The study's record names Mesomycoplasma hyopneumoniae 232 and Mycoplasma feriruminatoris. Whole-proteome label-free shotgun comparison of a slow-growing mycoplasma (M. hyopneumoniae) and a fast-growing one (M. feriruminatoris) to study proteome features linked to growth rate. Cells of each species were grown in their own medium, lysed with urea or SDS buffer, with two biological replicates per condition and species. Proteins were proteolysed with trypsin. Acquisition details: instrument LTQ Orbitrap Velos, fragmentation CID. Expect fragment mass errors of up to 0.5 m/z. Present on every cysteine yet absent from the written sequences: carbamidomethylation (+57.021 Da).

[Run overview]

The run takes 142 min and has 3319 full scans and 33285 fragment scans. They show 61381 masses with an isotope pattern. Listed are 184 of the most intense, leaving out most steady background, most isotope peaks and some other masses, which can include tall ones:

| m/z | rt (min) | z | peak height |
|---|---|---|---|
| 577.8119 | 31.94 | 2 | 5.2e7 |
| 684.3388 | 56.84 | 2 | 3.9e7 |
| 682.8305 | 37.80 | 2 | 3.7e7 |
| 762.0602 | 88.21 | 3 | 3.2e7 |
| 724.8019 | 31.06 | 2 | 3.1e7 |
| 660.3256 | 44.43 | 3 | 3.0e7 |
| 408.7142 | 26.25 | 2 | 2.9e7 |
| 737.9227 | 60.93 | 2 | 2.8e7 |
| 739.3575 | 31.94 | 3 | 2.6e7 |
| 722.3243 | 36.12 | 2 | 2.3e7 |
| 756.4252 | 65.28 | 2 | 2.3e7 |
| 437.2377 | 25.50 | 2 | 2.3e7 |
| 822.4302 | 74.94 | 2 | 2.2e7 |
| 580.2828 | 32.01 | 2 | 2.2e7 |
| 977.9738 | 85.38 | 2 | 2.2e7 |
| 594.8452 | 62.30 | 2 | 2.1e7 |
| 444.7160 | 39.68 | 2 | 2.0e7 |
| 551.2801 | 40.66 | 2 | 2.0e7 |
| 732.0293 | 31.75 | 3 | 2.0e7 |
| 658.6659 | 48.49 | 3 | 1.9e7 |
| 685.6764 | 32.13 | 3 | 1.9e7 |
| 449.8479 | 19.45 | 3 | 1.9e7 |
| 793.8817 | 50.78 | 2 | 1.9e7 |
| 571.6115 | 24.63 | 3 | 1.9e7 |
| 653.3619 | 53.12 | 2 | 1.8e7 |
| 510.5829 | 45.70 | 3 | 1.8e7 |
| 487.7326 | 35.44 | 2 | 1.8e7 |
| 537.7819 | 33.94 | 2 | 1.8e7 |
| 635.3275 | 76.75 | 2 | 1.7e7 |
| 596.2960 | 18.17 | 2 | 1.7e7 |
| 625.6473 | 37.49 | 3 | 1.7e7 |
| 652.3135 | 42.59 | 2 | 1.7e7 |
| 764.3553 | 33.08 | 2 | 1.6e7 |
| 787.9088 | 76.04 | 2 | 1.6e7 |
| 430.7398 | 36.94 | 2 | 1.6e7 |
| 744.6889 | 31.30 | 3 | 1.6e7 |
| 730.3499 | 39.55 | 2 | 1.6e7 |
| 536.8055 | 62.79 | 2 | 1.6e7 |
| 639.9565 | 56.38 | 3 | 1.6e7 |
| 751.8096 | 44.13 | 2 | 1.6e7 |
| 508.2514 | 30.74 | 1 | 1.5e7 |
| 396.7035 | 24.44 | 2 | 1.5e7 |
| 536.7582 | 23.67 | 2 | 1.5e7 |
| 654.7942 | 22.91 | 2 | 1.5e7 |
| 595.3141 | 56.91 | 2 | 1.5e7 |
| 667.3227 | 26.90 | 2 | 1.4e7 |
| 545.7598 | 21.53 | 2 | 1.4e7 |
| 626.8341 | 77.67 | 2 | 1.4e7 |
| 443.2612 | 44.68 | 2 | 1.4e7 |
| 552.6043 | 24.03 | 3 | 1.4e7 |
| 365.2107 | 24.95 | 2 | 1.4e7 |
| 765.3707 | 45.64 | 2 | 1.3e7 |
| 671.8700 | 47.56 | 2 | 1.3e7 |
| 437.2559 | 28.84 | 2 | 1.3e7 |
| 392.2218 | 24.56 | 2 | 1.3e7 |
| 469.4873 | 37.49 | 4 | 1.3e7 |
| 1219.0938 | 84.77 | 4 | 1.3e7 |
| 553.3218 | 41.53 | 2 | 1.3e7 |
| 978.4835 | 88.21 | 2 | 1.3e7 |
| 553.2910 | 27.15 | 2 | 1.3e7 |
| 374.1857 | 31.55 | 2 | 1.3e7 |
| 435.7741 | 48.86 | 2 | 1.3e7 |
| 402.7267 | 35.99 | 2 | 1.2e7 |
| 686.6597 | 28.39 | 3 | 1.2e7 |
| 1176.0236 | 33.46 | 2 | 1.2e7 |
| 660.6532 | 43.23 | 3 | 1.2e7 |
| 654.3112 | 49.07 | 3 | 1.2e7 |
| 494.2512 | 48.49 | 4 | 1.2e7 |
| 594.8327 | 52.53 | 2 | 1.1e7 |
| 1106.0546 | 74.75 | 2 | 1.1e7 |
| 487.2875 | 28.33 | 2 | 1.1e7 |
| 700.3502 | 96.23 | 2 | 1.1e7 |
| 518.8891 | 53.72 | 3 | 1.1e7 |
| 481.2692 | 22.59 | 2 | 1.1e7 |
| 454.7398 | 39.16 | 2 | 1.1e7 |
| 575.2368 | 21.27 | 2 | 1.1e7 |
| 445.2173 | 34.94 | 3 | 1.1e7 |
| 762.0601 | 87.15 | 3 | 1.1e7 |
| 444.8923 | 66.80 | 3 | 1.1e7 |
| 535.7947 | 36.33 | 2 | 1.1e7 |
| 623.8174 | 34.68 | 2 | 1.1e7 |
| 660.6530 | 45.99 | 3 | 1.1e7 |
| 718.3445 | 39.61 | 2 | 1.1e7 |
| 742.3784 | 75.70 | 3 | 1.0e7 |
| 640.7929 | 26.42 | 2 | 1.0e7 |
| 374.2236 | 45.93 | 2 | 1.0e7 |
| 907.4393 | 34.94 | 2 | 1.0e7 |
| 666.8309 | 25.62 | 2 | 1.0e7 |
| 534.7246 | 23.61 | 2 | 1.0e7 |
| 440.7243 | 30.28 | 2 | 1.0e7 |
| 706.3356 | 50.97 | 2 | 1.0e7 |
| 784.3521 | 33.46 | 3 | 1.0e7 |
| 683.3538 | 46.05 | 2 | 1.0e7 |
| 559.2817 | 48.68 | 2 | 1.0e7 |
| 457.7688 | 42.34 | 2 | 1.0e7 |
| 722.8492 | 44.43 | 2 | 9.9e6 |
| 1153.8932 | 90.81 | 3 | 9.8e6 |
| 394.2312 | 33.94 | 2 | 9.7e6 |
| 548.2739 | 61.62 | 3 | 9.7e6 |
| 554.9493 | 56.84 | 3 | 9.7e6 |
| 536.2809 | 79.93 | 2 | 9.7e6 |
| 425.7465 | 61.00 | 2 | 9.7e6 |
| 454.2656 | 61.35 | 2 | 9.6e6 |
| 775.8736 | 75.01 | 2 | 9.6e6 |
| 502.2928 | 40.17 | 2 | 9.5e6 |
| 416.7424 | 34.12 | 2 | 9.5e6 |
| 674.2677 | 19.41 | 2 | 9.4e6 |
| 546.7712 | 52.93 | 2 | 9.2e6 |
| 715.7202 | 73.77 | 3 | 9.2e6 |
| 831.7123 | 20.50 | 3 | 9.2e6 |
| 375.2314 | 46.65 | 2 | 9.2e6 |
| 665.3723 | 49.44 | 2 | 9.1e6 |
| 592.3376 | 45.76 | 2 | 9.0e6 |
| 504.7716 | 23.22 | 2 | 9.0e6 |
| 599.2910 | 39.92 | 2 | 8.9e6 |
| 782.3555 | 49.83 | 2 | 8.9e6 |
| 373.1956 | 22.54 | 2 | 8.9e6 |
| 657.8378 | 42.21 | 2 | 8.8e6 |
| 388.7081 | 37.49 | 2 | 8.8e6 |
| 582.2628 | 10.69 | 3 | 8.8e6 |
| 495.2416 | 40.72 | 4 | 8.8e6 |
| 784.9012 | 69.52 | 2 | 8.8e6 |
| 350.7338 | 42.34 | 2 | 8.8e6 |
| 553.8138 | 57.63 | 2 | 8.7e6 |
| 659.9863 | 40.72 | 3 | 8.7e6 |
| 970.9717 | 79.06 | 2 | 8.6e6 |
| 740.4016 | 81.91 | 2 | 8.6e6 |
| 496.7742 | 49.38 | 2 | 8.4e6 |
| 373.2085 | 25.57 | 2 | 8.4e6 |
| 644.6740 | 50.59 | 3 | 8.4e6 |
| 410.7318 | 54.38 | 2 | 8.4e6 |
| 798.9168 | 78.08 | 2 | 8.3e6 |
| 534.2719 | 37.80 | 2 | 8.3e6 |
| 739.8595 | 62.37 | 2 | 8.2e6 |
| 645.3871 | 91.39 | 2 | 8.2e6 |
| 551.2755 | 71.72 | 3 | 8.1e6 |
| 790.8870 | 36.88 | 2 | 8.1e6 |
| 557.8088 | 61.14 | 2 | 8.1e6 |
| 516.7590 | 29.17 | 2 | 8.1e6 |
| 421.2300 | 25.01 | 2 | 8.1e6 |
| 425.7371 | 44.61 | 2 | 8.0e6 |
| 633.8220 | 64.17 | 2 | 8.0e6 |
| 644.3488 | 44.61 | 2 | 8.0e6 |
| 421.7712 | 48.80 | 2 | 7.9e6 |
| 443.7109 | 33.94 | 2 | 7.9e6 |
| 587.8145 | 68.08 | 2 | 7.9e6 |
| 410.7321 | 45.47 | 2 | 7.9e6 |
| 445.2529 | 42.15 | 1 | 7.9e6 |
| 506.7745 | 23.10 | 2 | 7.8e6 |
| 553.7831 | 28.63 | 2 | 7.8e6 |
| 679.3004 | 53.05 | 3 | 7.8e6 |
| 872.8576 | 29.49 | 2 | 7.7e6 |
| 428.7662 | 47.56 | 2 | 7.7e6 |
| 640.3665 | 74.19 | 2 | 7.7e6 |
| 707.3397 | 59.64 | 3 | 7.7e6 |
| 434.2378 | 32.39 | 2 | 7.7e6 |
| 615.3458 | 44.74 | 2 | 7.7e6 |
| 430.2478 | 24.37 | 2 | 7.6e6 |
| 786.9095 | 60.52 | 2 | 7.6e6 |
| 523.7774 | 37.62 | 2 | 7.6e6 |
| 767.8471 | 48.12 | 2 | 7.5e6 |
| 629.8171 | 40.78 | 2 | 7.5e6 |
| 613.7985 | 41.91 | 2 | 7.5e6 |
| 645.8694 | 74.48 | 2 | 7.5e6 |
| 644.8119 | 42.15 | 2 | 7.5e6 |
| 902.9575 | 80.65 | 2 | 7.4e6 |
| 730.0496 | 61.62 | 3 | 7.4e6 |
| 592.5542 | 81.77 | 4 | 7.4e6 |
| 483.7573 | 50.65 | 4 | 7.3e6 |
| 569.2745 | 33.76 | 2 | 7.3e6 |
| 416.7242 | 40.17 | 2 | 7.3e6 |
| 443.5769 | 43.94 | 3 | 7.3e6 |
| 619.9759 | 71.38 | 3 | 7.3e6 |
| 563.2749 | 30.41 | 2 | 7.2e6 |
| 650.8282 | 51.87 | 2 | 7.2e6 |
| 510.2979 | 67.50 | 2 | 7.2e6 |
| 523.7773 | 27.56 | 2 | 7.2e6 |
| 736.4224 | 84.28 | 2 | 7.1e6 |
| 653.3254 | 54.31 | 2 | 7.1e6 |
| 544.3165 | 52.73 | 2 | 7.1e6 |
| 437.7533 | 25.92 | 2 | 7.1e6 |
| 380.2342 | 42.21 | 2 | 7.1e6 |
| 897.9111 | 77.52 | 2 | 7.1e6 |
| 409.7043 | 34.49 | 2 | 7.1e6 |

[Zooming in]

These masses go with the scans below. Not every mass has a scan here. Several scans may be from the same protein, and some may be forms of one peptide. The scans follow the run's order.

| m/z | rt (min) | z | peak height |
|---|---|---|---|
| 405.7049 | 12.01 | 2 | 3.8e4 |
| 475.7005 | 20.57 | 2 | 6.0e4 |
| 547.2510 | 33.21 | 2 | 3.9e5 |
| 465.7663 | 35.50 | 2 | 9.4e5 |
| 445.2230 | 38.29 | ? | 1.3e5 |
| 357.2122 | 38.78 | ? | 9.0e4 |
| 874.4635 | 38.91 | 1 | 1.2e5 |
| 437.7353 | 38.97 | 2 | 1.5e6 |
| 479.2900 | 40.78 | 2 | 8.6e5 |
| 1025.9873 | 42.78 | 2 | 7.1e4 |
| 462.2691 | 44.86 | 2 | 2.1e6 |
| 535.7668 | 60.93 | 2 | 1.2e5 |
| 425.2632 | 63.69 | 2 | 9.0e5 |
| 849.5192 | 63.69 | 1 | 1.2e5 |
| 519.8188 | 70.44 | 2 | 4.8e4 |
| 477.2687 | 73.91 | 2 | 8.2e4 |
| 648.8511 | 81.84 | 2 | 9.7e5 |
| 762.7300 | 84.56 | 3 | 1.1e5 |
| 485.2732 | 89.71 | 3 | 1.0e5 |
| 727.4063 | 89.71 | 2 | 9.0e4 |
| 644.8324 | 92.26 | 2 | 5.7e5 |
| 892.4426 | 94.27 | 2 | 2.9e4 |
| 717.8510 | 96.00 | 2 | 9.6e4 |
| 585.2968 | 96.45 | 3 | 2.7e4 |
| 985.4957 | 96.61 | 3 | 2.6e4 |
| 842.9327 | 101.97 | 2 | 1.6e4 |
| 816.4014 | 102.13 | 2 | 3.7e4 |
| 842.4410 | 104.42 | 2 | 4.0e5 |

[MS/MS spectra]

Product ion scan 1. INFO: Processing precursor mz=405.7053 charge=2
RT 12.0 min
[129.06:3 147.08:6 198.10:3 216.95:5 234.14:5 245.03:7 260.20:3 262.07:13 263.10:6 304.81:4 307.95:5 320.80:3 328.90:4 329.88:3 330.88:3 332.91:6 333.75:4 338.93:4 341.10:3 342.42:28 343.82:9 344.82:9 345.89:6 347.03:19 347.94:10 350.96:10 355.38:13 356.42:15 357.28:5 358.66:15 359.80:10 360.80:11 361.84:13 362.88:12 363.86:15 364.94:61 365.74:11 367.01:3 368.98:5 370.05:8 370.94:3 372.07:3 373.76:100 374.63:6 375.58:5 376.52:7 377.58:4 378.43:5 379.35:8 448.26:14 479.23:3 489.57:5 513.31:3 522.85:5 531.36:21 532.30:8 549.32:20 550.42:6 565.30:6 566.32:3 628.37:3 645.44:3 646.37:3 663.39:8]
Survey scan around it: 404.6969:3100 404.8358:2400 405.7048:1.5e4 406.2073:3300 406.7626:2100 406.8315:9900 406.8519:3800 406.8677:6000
Possible peptides:
  M(+15.99)NTTSIK	almost certain
Protein: Small ribosomal subunit protein uS10 (rpsJ, O50185, Mesomycoplasma hyopneumoniae)
Peak annotations:
y1	147.08
y2	260.20
y4	448.26
y5	549.32
y6	663.39
b2	262.07
y1-H2O	129.06
y6-H2O	645.44
b2-NH3	245.03
a2	234.14
y5 isotope	550.42

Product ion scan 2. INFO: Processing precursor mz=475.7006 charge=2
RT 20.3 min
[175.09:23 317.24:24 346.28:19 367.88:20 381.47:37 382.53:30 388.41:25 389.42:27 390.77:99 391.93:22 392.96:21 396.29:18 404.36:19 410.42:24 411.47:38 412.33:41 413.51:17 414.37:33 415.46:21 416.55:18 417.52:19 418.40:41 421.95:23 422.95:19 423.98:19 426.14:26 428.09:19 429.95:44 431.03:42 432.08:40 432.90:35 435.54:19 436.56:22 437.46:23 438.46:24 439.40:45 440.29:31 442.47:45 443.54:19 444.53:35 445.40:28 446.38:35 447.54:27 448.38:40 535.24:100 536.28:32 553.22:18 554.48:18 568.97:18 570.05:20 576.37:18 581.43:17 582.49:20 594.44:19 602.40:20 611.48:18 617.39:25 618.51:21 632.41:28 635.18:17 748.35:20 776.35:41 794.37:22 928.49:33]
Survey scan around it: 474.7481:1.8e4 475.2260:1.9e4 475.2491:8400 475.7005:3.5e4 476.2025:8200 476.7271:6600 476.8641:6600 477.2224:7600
Possible peptides: unknown

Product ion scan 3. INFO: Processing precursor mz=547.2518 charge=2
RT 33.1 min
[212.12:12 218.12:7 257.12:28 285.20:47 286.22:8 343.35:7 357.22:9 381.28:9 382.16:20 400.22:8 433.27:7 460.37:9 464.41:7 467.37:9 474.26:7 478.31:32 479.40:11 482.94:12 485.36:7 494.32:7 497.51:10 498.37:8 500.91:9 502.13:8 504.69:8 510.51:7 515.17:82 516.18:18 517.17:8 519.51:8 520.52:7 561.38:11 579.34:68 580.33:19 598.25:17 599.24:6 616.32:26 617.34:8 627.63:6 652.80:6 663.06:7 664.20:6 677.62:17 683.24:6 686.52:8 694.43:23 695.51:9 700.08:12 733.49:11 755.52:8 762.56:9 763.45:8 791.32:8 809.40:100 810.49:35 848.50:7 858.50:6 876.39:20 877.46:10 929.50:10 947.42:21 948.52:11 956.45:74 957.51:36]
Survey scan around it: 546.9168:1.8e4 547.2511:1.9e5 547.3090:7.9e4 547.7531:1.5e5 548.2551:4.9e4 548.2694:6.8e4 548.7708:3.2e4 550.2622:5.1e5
Possible peptides:
  HFDDTPYAK	almost certain
Protein: Pts system, lichenan-specific IIa component (licA, Q602A8, Mesomycoplasma hyopneumoniae)
Peak annotations:
y2	218.12
y3	381.28
y4	478.31
y5	579.34
y6	694.43
y7	809.40
y8	956.45
b2	285.20
b3	400.22
b4	515.17
b5	616.32
b6^2+	357.22
b7	876.39
b8	947.42
b8^2+	474.26
b3-H2O	382.16
b5-H2O	598.25
b7-H2O	858.50
b8-H2O	929.50
a2	257.12
y4 isotope	479.40
b4 isotope	516.18
y5 isotope	580.33
b5-H2O isotope	599.24
b5 isotope	617.34
y6 isotope	695.51
y7 isotope	810.49
b7 isotope	877.46
b8 isotope	948.52
y8 isotope	957.51

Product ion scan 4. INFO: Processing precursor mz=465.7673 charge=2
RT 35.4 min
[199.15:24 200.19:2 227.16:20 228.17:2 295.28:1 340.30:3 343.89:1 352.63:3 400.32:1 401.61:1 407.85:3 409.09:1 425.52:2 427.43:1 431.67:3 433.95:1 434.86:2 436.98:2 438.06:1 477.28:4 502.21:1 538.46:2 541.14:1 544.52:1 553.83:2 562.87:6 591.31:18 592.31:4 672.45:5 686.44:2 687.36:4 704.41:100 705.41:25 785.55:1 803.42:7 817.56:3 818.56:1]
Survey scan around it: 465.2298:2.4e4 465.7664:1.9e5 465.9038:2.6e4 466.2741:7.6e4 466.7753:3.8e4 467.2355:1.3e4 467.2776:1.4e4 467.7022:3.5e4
Possible peptides:
  LILNSNEK	almost certain
Protein: Pts system, lichenan-specific IIa component (licA, Q602A8, Mesomycoplasma hyopneumoniae)
Peak annotations:
y4	477.28
y5	591.31
y6	704.41
y6^2+	352.63
y7	817.56
b2	227.16
b3	340.30
y6-NH3	687.36
a2	199.15
y5 isotope	592.31
y6 isotope	705.41
y7 isotope	818.56

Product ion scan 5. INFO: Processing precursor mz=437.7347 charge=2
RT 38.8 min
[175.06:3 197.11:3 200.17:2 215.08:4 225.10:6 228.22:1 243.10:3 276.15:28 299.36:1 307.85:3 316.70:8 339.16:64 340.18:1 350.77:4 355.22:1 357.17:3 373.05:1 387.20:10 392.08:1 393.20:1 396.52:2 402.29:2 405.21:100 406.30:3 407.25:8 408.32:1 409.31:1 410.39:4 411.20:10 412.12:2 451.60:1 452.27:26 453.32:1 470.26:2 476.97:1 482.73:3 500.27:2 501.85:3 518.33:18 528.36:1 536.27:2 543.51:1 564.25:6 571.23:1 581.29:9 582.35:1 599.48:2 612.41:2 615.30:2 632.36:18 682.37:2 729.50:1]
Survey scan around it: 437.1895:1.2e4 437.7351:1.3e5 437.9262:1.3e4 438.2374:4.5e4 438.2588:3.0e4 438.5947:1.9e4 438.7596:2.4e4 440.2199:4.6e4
Possible peptides:
  ELNIETR	almost certain
Protein: Small ribosomal subunit protein uS10 (rpsJ, O50185, Mesomycoplasma hyopneumoniae)
Peak annotations:
y1	175.06
y2	276.15
y3	405.21
y4	518.33
y5	632.36
y5^2+	316.70
b2	243.10
b3	357.17
b4	470.26
y3-H2O	387.20
y5-NH3	615.30
b2-H2O	225.10
b3-H2O	339.16
b4-H2O	452.27
b5-H2O	581.29
b6-H2O	682.37
a2	215.08
y3 isotope	406.30

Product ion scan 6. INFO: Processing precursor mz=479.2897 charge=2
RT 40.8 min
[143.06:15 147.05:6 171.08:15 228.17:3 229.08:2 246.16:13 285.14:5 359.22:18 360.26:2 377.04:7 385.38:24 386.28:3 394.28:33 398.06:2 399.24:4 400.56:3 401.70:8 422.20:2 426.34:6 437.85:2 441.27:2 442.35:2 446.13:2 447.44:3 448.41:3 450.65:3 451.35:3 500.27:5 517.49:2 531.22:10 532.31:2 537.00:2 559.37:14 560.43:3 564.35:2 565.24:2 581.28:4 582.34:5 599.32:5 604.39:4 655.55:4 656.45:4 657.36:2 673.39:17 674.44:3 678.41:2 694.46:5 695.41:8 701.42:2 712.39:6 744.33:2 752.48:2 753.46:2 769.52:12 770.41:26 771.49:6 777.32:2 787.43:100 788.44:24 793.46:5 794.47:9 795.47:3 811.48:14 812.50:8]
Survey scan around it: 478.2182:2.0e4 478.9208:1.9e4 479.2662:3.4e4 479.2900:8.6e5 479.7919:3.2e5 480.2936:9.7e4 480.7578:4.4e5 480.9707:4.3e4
Possible peptides:
  GINNTVIVK	almost certain
Protein: Pts system, lichenan-specific IIa component (licA, Q602A8, Mesomycoplasma hyopneumoniae)
Peak annotations:
y1	147.05
y2	246.16
y3	359.22
y5	559.37
y6	673.39
y7	787.43
y7^2+	394.28
b2	171.08
b3	285.14
b4	399.24
b5	500.27
b6	599.32
b7	712.39
b8	811.48
y2-H2O	228.17
y4-NH3	441.27
y6-NH3	656.45
y7-H2O	769.52
y7-NH3	770.41
y7-H2O^2+	385.38
b6-H2O	581.28
b6-NH3	582.34
b7-NH3	695.41
b8-H2O	793.46
b8-NH3	794.47
a2	143.06
y3 isotope	360.26
y5 isotope	560.43
y6-NH3 isotope	657.36
y6 isotope	674.44
y7-NH3 isotope	771.49
y7 isotope	788.44
b8-NH3 isotope	795.47
b8 isotope	812.50

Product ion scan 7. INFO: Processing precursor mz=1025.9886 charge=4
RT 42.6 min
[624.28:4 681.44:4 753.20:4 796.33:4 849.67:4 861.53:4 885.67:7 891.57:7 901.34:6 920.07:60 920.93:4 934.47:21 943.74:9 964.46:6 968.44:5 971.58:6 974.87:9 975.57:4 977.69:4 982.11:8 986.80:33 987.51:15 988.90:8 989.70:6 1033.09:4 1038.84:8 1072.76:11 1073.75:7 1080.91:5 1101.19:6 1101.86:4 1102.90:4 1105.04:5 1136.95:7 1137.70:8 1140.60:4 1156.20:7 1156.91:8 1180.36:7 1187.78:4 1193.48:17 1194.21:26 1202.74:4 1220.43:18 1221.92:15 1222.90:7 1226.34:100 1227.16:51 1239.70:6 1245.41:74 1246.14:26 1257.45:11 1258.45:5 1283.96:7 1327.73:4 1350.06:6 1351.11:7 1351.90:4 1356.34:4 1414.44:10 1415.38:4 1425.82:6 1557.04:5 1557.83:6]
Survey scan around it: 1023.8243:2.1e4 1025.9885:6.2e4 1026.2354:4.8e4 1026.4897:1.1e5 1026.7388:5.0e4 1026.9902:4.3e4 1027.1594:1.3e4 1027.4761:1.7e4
Possible peptides: unidentified

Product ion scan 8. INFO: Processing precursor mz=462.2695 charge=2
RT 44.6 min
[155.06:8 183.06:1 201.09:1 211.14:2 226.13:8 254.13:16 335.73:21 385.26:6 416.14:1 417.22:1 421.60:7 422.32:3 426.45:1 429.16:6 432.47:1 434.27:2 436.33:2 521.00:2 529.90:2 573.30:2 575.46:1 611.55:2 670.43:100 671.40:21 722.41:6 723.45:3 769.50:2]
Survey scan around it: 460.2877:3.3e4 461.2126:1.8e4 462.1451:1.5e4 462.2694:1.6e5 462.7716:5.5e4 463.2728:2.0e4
Possible peptides:
  GPVPLPTSR	more likely than not
Protein: Small ribosomal subunit protein uS10 (rpsJ, O50185, Mesomycoplasma hyopneumoniae), if the peptide is right
Peak annotations:
y6	670.43
y6^2+	335.73
y7	769.50
y7^2+	385.26
b2	155.06
b3	254.13
a3	226.13
y6 isotope	671.40

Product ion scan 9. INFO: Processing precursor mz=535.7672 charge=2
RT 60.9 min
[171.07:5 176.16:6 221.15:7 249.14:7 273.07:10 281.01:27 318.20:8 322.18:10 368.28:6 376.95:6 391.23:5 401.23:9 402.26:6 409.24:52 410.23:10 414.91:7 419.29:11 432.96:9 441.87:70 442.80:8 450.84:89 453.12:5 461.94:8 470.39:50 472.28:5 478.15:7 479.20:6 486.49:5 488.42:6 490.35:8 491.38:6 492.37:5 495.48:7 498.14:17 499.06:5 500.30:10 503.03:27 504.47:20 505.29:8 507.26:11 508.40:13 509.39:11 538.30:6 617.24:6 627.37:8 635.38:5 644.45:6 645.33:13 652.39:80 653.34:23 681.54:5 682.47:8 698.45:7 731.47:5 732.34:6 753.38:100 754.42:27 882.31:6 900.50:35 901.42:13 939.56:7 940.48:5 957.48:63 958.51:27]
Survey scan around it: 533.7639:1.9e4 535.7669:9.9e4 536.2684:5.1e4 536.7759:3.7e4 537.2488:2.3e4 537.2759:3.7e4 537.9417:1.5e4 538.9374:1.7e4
Possible peptides:
  IGFTNESFR	almost certain
Protein: Pts system, lichenan-specific IIa component (licA, Q602A8, Mesomycoplasma hyopneumoniae)
Peak annotations:
y2	322.18
y3	409.24
y4	538.30
y5	652.39
y6	753.38
y7	900.50
y7^2+	450.84
y8	957.48
b2	171.07
b3	318.20
b4	419.29
y5-NH3	635.38
y7-H2O^2+	441.87
y8-H2O	939.56
y8-H2O^2+	470.39
b4-H2O	401.23
b6-H2O	644.45
b6-NH3	645.33
b7-H2O	731.47
b7-NH3	732.34
y3 isotope	410.23
y5 isotope	653.34
y6 isotope	754.42
y7 isotope	901.42
y8 isotope	958.51

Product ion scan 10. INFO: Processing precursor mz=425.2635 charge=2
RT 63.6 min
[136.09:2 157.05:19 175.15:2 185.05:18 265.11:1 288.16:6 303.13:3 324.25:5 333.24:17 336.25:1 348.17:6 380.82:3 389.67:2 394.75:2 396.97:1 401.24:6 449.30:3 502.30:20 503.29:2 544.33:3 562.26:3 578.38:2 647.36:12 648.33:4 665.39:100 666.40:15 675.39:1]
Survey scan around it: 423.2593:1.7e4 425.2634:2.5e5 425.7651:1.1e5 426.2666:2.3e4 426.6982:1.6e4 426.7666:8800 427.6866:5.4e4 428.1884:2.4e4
Possible peptides:
  AIYTILR	almost certain
Protein: Small ribosomal subunit protein uS10 (rpsJ, O50185, Mesomycoplasma hyopneumoniae)
Peak annotations:
y1	175.15
y2	288.16
y3	401.24
y4	502.30
y5	665.39
y5^2+	333.24
b2	185.05
b3	348.17
b4	449.30
b5	562.26
b6	675.39
y5-H2O^2+	324.25
y6-H2O^2+	380.82
b5-H2O	544.33
y1-H2O or a2	157.05
y5-H2O or a6	647.36
immonium Y	136.09
y4 isotope	503.29
y5 isotope	666.40

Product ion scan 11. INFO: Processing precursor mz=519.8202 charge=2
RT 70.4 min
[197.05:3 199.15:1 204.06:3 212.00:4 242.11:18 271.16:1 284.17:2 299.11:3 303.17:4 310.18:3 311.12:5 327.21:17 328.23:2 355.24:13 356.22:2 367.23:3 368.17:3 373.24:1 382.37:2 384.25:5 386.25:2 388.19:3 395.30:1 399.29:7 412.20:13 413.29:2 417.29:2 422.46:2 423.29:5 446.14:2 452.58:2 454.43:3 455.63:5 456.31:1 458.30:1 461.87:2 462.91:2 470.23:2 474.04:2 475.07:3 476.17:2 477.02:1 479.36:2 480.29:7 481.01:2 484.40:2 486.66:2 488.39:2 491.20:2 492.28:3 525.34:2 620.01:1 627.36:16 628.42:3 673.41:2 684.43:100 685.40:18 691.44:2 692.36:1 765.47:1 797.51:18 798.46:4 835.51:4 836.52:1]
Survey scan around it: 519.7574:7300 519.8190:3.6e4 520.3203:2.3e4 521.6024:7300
Possible peptides:
  AGLIGLPNVGK	almost certain
Protein: Ribosome-binding ATPase YchF (gtp1, Q600Z9, Mesomycoplasma hyopneumoniae)
Peak annotations:
y2	204.06
y3	303.17
y6	627.36
y7	684.43
y8	797.51
b3	242.11
b4	355.24
b5	412.20
b9	835.51
a4	327.21
a5	384.25
b4 isotope	356.22
b5 isotope	413.29
y6 isotope	628.42
y7 isotope	685.40
y8 isotope	798.46
b9 isotope	836.52

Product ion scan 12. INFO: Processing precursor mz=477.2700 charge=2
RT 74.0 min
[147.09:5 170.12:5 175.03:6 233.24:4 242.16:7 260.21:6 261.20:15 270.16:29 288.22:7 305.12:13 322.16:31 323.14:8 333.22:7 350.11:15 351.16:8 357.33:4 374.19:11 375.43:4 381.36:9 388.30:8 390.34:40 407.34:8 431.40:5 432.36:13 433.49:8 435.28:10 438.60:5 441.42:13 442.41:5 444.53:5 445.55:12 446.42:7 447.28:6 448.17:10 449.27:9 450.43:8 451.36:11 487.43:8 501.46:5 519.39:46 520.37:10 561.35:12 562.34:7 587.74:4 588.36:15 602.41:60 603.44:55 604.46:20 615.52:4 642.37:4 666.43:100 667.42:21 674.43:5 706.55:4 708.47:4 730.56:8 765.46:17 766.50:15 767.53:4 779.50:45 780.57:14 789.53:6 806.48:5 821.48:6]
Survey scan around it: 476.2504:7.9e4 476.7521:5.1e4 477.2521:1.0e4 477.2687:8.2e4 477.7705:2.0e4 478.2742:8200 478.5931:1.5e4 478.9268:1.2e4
Possible peptides:
  SSLFSALTK	almost certain
Protein: Ribosome-binding ATPase YchF (gtp1, Q600Z9, Mesomycoplasma hyopneumoniae)
Peak annotations:
y4	432.36
y5	519.39
y6	666.43
y7	779.50
y7^2+	390.34
b2	175.03
b3	288.22
b4	435.28
b7	706.55
b3-H2O	270.16
b8-H2O	789.53
y5 isotope	520.37
y6 isotope	667.42
y7 isotope	780.57

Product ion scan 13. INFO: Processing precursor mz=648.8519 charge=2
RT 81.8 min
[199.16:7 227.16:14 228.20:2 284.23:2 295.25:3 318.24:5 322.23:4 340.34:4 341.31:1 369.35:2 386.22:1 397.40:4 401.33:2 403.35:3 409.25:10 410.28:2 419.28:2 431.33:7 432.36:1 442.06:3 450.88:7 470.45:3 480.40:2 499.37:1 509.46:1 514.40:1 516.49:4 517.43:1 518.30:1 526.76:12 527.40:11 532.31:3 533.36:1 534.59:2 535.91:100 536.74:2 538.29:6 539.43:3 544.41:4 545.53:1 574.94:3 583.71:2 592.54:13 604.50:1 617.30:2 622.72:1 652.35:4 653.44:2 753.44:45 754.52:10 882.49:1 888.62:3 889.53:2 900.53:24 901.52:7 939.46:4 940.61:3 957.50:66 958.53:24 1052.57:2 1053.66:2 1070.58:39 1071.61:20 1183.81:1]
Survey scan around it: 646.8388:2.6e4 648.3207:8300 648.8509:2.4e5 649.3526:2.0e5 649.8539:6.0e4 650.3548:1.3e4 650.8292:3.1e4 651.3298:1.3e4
Relative to scan 9, this peptide measures about 226.17 Da heavier. The peaks in common include that scan's y3, y4, y5, y6, y7, y7^2+ and y8. Moved by the same mass: scan 9's b2 to 397.40 (b4 here), b3 to 544.41 (b5 here).
Possible peptides:
  ILIGFTNESFR	almost certain
Protein: Pts system, lichenan-specific IIa component (licA, Q602A8, Mesomycoplasma hyopneumoniae)
Peak annotations:
y3	409.25
y4	538.29
y5	652.35
y6	753.44
y7	900.53
y7^2+	450.88
y8	957.50
y9	1070.58
y9^2+	535.91
y10^2+	592.54
b2	227.16
b3	340.34
b4	397.40
b5	544.41
b8	888.62
y8-H2O	939.46
y9-NH3	1053.66
y9-H2O^2+	526.76
a2	199.16
a5	516.49
y3 isotope	410.28
y4 isotope	539.43
b5 isotope	545.53
y5 isotope	653.44
y6 isotope	754.52
b8 isotope	889.53
y7 isotope	901.52
y9 isotope	1071.61

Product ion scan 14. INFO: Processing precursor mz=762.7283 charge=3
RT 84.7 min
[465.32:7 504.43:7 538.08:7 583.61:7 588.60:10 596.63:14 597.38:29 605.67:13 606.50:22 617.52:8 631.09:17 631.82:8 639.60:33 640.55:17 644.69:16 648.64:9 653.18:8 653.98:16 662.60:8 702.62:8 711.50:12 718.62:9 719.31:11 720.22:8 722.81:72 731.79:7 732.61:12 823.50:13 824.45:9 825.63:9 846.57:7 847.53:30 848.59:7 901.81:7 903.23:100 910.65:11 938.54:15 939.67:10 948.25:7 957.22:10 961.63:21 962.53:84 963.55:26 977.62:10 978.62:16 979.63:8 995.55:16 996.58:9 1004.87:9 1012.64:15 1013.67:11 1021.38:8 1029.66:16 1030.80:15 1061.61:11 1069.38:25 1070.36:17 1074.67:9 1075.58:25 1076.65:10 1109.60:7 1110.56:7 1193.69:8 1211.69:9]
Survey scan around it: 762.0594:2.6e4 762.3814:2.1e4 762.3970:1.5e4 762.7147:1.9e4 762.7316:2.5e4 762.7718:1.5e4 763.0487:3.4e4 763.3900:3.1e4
Possible peptides: no reliable match

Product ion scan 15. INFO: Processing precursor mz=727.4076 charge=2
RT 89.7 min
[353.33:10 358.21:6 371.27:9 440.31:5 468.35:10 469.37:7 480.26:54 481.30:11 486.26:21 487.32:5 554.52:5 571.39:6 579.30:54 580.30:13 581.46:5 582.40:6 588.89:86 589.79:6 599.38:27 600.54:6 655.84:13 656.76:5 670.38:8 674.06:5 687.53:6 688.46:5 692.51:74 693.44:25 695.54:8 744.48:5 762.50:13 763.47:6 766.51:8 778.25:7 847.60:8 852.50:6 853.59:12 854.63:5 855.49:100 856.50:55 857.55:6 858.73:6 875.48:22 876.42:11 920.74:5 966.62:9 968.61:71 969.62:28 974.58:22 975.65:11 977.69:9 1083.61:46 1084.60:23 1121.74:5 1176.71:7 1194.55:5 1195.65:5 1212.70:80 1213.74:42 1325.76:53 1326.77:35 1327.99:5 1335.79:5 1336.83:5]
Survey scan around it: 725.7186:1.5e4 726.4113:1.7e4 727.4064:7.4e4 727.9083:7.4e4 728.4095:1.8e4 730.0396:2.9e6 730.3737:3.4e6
Possible peptides:
  KLEDLYLVFASR	almost certain
Protein: Pts system, lichenan-specific IIa component (licA, Q602A8, Mesomycoplasma hyopneumoniae)
Peak annotations:
y4	480.26
y5	579.30
y6	692.51
y7	855.49
y8	968.61
y9	1083.61
y10	1212.70
y11	1325.76
b3	371.27
b4	486.26
b5	599.38
b6	762.50
b7	875.48
b8	974.58
b9	1121.74
y10-H2O	1194.55
b3-H2O	353.33
b4-H2O	468.35
b5-NH3	582.40
b6-H2O	744.48
a5	571.39
y4 isotope	481.30
b4 isotope	487.32
y5 isotope	580.30
b5 isotope	600.54
y6 isotope	693.44
b6 isotope	763.47
y7 isotope	856.50
b7 isotope	876.42
y8 isotope	969.62
b8 isotope	975.65
y9 isotope	1084.60
y10 isotope	1213.74
y11 isotope	1326.77

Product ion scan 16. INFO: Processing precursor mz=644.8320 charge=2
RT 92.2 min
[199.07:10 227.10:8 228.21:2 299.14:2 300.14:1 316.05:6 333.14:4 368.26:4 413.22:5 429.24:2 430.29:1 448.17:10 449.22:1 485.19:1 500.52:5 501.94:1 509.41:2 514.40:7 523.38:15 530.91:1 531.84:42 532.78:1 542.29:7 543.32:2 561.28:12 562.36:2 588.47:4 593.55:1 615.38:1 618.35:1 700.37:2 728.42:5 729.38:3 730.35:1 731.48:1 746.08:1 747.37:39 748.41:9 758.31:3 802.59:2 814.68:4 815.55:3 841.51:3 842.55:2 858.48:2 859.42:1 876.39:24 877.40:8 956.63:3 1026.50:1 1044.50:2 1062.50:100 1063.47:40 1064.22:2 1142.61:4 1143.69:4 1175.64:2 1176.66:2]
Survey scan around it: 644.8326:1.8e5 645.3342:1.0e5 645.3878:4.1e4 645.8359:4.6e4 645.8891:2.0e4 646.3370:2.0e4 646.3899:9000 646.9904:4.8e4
Possible peptides:
  IIWEWIDGEK	almost certain
Protein: Pts system, lichenan-specific IIa component (licA, Q602A8, Mesomycoplasma hyopneumoniae)
Peak annotations:
y3	333.14
y4	448.17
y5	561.28
y6	747.37
y7	876.39
y8	1062.50
y8^2+	531.84
y9	1175.64
y9^2+	588.47
b2	227.10
b3	413.22
b4	542.29
b5	728.42
b6	841.51
b7	956.63
b9	1142.61
y3-NH3	316.05
y7-H2O	858.48
y8-H2O	1044.50
a2	199.07
a4	514.40
y4 isotope	449.22
y5 isotope	562.36
y6 isotope	748.41
b6 isotope	842.55
y7 isotope	877.40
y8 isotope	1063.47
b9 isotope	1143.69
y9 isotope	1176.66

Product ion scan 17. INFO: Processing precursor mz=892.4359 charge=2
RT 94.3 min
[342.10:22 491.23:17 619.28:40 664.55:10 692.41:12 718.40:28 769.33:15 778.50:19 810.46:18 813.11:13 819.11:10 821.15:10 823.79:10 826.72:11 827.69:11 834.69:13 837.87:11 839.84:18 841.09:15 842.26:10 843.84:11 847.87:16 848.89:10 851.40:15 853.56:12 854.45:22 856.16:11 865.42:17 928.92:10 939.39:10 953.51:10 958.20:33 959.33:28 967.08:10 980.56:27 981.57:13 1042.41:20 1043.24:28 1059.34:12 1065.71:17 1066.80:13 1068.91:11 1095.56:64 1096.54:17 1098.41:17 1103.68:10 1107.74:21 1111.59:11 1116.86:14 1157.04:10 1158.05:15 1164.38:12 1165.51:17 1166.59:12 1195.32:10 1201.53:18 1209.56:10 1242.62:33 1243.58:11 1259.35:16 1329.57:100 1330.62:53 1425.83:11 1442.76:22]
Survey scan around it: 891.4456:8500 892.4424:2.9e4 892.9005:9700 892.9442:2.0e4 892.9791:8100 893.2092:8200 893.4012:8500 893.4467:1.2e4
Possible peptides:
  VEIISFDDFVQAGSEK	highly likely
Protein: Ribosome-binding ATPase YchF (gtp1, Q600Z9, Mesomycoplasma hyopneumoniae)
Peak annotations:
y5	491.23
y6	619.28
y7	718.40
y8	865.42
y9	980.56
y10	1095.56
y11	1242.62
y12	1329.57
y13	1442.76
y14^2+	778.50
b3	342.10
b10	1165.51
y9 isotope	981.57
y10 isotope	1096.54
b10 isotope	1166.59
y11 isotope	1243.58
y12 isotope	1330.62

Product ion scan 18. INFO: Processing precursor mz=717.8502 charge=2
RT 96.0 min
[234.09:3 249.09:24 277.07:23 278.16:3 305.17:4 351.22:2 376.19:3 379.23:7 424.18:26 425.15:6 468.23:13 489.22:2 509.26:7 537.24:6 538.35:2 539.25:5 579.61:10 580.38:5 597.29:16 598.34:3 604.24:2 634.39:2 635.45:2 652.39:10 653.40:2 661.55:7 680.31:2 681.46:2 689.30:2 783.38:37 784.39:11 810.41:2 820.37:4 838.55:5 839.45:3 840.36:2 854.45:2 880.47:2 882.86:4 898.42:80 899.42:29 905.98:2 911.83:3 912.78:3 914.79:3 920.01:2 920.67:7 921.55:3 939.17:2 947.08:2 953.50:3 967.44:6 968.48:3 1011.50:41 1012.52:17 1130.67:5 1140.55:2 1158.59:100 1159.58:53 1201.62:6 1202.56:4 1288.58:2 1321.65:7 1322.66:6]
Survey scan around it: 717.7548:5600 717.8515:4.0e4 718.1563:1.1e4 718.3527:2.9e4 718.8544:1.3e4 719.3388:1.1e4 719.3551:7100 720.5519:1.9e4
Possible peptides:
  IYFLDWEYASK	almost certain
Protein: Pts system, lichenan-specific IIa component (licA, Q602A8, Mesomycoplasma hyopneumoniae)
Peak annotations:
y2	234.09
y3	305.17
y4	468.23
y5	597.29
y6	783.38
y7	898.42
y8	1011.50
y9	1158.59
y9^2+	579.61
y10	1321.65
b2	277.07
b3	424.18
b4	537.24
b5	652.39
b6	838.55
b7	967.44
b8	1130.67
b9	1201.62
b10	1288.58
y7-H2O	880.47
y9-H2O	1140.55
b5-H2O	634.39
b6-H2O	820.37
a2	249.09
a4	509.26
a6	810.41
b3 isotope	425.15
b4 isotope	538.35
y5 isotope	598.34
b5 isotope	653.40
y6 isotope	784.39
b6 isotope	839.45
y7 isotope	899.42
b7 isotope	968.48
y8 isotope	1012.52
y9 isotope	1159.58
b9 isotope	1202.56
y10 isotope	1322.66

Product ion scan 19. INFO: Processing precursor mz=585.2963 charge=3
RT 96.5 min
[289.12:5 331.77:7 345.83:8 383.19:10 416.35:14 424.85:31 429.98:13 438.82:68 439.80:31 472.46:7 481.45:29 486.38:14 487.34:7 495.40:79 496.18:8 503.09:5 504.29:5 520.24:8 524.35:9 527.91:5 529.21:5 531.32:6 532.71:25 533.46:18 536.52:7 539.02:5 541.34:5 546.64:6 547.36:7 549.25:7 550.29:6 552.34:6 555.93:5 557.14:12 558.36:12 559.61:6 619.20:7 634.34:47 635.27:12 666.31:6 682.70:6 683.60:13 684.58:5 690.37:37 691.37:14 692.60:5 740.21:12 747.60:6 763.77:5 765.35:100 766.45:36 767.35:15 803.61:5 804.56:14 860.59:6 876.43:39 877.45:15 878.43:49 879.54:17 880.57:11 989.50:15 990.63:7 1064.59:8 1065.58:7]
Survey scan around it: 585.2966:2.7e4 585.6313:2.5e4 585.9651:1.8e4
Possible peptides:
  PLHNDLWLMNMIEK	almost certain
Protein: Pts system, lichenan-specific IIa component (licA, Q602A8, Mesomycoplasma hyopneumoniae)
Peak annotations:
y4	520.24
y5	634.34
y6	765.35
y6^2+	383.19
y7	878.43
y8	1064.59
y8^2+	532.71
b5^2+	289.12
b6	690.37
b7	876.43
b7^2+	438.82
b8	989.50
b8^2+	495.40
b11^2+	683.60
b12^2+	740.21
b13^2+	804.56
b8-H2O^2+	486.38
a5	549.25
y5 isotope	635.27
b6 isotope	691.37
y6 isotope	766.45
b7 isotope	877.45
y7 isotope	879.54
b8 isotope	990.63

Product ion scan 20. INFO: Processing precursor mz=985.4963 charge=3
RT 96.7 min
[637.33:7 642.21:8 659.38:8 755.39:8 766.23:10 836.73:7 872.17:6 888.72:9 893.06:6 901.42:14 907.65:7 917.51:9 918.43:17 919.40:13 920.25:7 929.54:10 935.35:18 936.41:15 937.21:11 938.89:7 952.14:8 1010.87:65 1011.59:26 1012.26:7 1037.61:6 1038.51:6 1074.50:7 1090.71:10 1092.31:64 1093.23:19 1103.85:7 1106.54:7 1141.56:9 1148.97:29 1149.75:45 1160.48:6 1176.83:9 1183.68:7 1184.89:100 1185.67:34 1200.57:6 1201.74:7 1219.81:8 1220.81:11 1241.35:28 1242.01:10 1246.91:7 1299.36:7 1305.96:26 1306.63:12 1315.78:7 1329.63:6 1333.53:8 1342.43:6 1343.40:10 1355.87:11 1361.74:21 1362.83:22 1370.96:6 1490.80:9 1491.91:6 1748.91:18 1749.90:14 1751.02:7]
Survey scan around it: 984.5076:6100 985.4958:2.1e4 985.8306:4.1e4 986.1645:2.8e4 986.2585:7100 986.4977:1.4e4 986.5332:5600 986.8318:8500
Possible peptides:
  MNVEIANYPFATIEPNIATVEIHDPR	almost certain
Protein: Ribosome-binding ATPase YchF (gtp1, Q600Z9, Mesomycoplasma hyopneumoniae)
Peak annotations:
y5	637.33
y6	766.23
y9	1037.61
y12	1361.74
y13	1490.80
y16^2+	888.72
y18^2+	1010.87
y19^2+	1092.31
y20^2+	1148.97
y21^2+	1184.89
y22^2+	1241.35
y23^2+	1305.96
b8	935.35
b24^2+	1342.43
b7-NH3	755.39
b8-H2O	917.51
b8-NH3	918.43
y12 isotope	1362.83
y13 isotope	1491.91

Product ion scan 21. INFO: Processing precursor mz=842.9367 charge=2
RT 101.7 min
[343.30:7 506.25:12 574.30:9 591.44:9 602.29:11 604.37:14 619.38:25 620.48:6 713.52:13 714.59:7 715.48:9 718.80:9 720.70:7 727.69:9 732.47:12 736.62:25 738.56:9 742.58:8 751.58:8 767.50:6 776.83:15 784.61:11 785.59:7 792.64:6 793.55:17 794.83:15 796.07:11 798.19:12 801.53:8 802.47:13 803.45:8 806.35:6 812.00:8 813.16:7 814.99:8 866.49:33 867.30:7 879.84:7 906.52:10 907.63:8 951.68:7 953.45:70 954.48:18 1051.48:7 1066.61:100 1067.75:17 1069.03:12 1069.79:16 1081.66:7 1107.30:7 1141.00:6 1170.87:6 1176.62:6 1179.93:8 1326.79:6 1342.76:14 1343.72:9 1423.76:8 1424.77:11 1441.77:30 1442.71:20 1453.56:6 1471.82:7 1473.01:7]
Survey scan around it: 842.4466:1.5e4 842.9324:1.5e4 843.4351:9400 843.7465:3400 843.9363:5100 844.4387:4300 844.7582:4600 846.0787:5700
Possible peptides:
  IDYNILSN(+0.98)FNFVPK	almost certain
Protein: Pts system, lichenan-specific IIa component (licA, Q602A8, Mesomycoplasma hyopneumoniae)
Peak annotations:
y3	343.30
y5	604.37
y6	751.58
y7	866.49
y8	953.45
y9	1066.61
b4	506.25
b5	619.38
b6	732.47
b9	1081.66
b11	1342.76
b12	1441.77
b5-NH3	602.29
b6-NH3	715.48
b7-H2O	801.53
b7-NH3	802.47
b12-H2O	1423.76
b12-NH3	1424.77
a5	591.44
a8	906.52
b5 isotope	620.48
b7-NH3 isotope	803.45
y7 isotope	867.30
y8 isotope	954.48
y9 isotope	1067.75
b11 isotope	1343.72
b12 isotope	1442.71

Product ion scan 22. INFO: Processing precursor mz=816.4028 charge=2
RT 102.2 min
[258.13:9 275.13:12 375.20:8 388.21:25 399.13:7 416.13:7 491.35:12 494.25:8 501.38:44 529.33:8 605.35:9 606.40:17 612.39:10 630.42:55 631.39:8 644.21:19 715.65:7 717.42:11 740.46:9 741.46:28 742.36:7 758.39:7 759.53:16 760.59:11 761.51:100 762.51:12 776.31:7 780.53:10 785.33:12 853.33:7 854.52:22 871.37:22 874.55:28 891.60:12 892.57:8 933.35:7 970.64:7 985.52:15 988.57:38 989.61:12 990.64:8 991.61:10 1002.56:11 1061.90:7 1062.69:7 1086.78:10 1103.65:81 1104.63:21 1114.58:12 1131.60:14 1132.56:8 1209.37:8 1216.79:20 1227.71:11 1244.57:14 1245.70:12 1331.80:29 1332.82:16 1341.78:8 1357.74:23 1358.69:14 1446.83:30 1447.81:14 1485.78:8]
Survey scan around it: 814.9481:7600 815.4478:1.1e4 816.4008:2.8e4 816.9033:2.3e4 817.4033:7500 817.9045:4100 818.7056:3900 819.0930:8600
Possible peptides:
  NADDLDNLMELIQK	almost certain
Protein: DNA primase (dnaG, Q601Y9, Mesomycoplasma hyopneumoniae)
Peak annotations:
y2	275.13
y4	501.38
y5	630.42
y6	761.51
y7	874.55
y8	988.57
y9	1103.65
y10	1216.79
y11	1331.80
y12	1446.83
y13^2+	759.53
b4	416.13
b5	529.33
b6	644.21
b7	758.39
b8	871.37
b9	1002.56
b10	1131.60
b11	1244.57
b12	1357.74
b13	1485.78
y2-NH3	258.13
y5-H2O	612.39
y8-H2O	970.64
b4-NH3	399.13
b7-H2O	740.46
b8-H2O	853.33
b8-NH3	854.52
b9-NH3	985.52
b10-NH3	1114.58
b11-NH3	1227.71
y3 or a4	388.21
y5 isotope	631.39
y6 isotope	762.51
y8 isotope	989.61
y9 isotope	1104.63
b10 isotope	1132.56
b11 isotope	1245.70
y11 isotope	1332.82
b12 isotope	1358.69
y12 isotope	1447.81

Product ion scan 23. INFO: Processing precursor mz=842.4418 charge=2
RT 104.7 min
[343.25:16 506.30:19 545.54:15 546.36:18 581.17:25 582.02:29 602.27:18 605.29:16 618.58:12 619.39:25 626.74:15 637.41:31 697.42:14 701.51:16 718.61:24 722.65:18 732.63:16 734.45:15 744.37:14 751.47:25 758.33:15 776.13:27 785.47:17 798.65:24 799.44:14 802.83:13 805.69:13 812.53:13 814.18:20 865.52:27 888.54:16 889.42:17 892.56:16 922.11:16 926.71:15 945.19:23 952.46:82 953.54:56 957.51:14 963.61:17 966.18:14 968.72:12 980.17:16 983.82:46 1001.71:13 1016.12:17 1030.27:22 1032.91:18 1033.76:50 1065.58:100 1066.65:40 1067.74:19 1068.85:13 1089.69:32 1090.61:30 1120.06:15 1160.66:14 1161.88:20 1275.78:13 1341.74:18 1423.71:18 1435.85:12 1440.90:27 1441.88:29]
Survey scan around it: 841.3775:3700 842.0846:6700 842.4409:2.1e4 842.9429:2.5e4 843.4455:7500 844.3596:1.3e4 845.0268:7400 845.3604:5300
Compared with scan 21, this peptide measures about 0.99 Da lighter. Shared peaks include that scan's b4, b5, y3 and y6.
Possible peptides:
  IDYNILSNFNFVPK	highly likely
Protein: Pts system, lichenan-specific IIa component (licA, Q602A8, Mesomycoplasma hyopneumoniae)
Peak annotations:
y3	343.25
y6	751.47
y7	865.52
y8	952.46
y9	1065.58
b4	506.30
b5	619.39
b11	1341.74
b12	1440.90
y6-NH3	734.45
y10-H2O	1160.66
b5-NH3	602.27
b12-NH3	1423.71
y8 isotope	953.54
y9 isotope	1066.65
b12 isotope	1441.88

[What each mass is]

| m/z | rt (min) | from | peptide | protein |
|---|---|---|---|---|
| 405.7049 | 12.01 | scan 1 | M(+15.99)NTTSIK | rpsJ |
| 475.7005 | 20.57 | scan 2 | no label | - |
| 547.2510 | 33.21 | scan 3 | HFDDTPYAK | licA |
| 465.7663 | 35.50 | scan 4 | LILNSNEK | licA |
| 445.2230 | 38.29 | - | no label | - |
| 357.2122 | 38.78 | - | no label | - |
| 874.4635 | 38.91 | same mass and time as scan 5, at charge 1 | ELNIETR | rpsJ |
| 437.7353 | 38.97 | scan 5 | ELNIETR | rpsJ |
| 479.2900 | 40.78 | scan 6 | GINNTVIVK | licA |
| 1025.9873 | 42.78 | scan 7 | no label | - |
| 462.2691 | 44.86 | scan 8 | GPVPLPTSR (uncertain) | rpsJ, if the peptide is right |
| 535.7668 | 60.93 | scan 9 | IGFTNESFR | licA |
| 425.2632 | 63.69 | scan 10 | AIYTILR | rpsJ |
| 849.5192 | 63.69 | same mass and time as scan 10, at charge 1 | AIYTILR | rpsJ |
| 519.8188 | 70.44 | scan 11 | AGLIGLPNVGK | gtp1 |
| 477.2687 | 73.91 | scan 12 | SSLFSALTK | gtp1 |
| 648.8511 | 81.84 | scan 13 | ILIGFTNESFR | licA |
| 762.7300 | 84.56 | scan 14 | no label | - |
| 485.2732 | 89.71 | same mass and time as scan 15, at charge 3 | KLEDLYLVFASR | licA |
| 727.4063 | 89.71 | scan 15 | KLEDLYLVFASR | licA |
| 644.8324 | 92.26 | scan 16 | IIWEWIDGEK | licA |
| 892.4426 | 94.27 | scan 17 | VEIISFDDFVQAGSEK | gtp1 |
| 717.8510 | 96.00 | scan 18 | IYFLDWEYASK | licA |
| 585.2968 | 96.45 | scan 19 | PLHNDLWLMNMIEK | licA |
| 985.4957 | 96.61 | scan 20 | MNVEIANYPFATIEPNIATVEIHDPR | gtp1 |
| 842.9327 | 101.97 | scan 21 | IDYNILSN(+0.98)FNFVPK | licA |
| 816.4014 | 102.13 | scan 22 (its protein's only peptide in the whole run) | NADDLDNLMELIQK | dnaG (rests on one peptide) |
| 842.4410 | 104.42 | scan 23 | IDYNILSNFNFVPK | licA |

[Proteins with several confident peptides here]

- Scans 1, 5 and 10: 3 peptides of Small ribosomal subunit protein uS10 (rpsJ, O50185, Mesomycoplasma hyopneumoniae). These scans cover residues 1-7, 31-37 and 47-53 of its 106 residues. Scan 8 may belong here too.
- Scans 3, 4, 6, 9, 13, 15, 16, 18, 19, 21 and 23: 10 peptides of Pts system, lichenan-specific IIa component (licA, Q602A8, Mesomycoplasma hyopneumoniae). These scans cover residues 33-43, 61-92, 137-145, 162-175, 179-189 and 247-267 of its 269 residues.
- Scans 11, 12, 17 and 20: 4 peptides of Ribosome-binding ATPase YchF (gtp1, Q600Z9, Mesomycoplasma hyopneumoniae). These scans cover residues 5-50 and 323-338 of its 367 residues.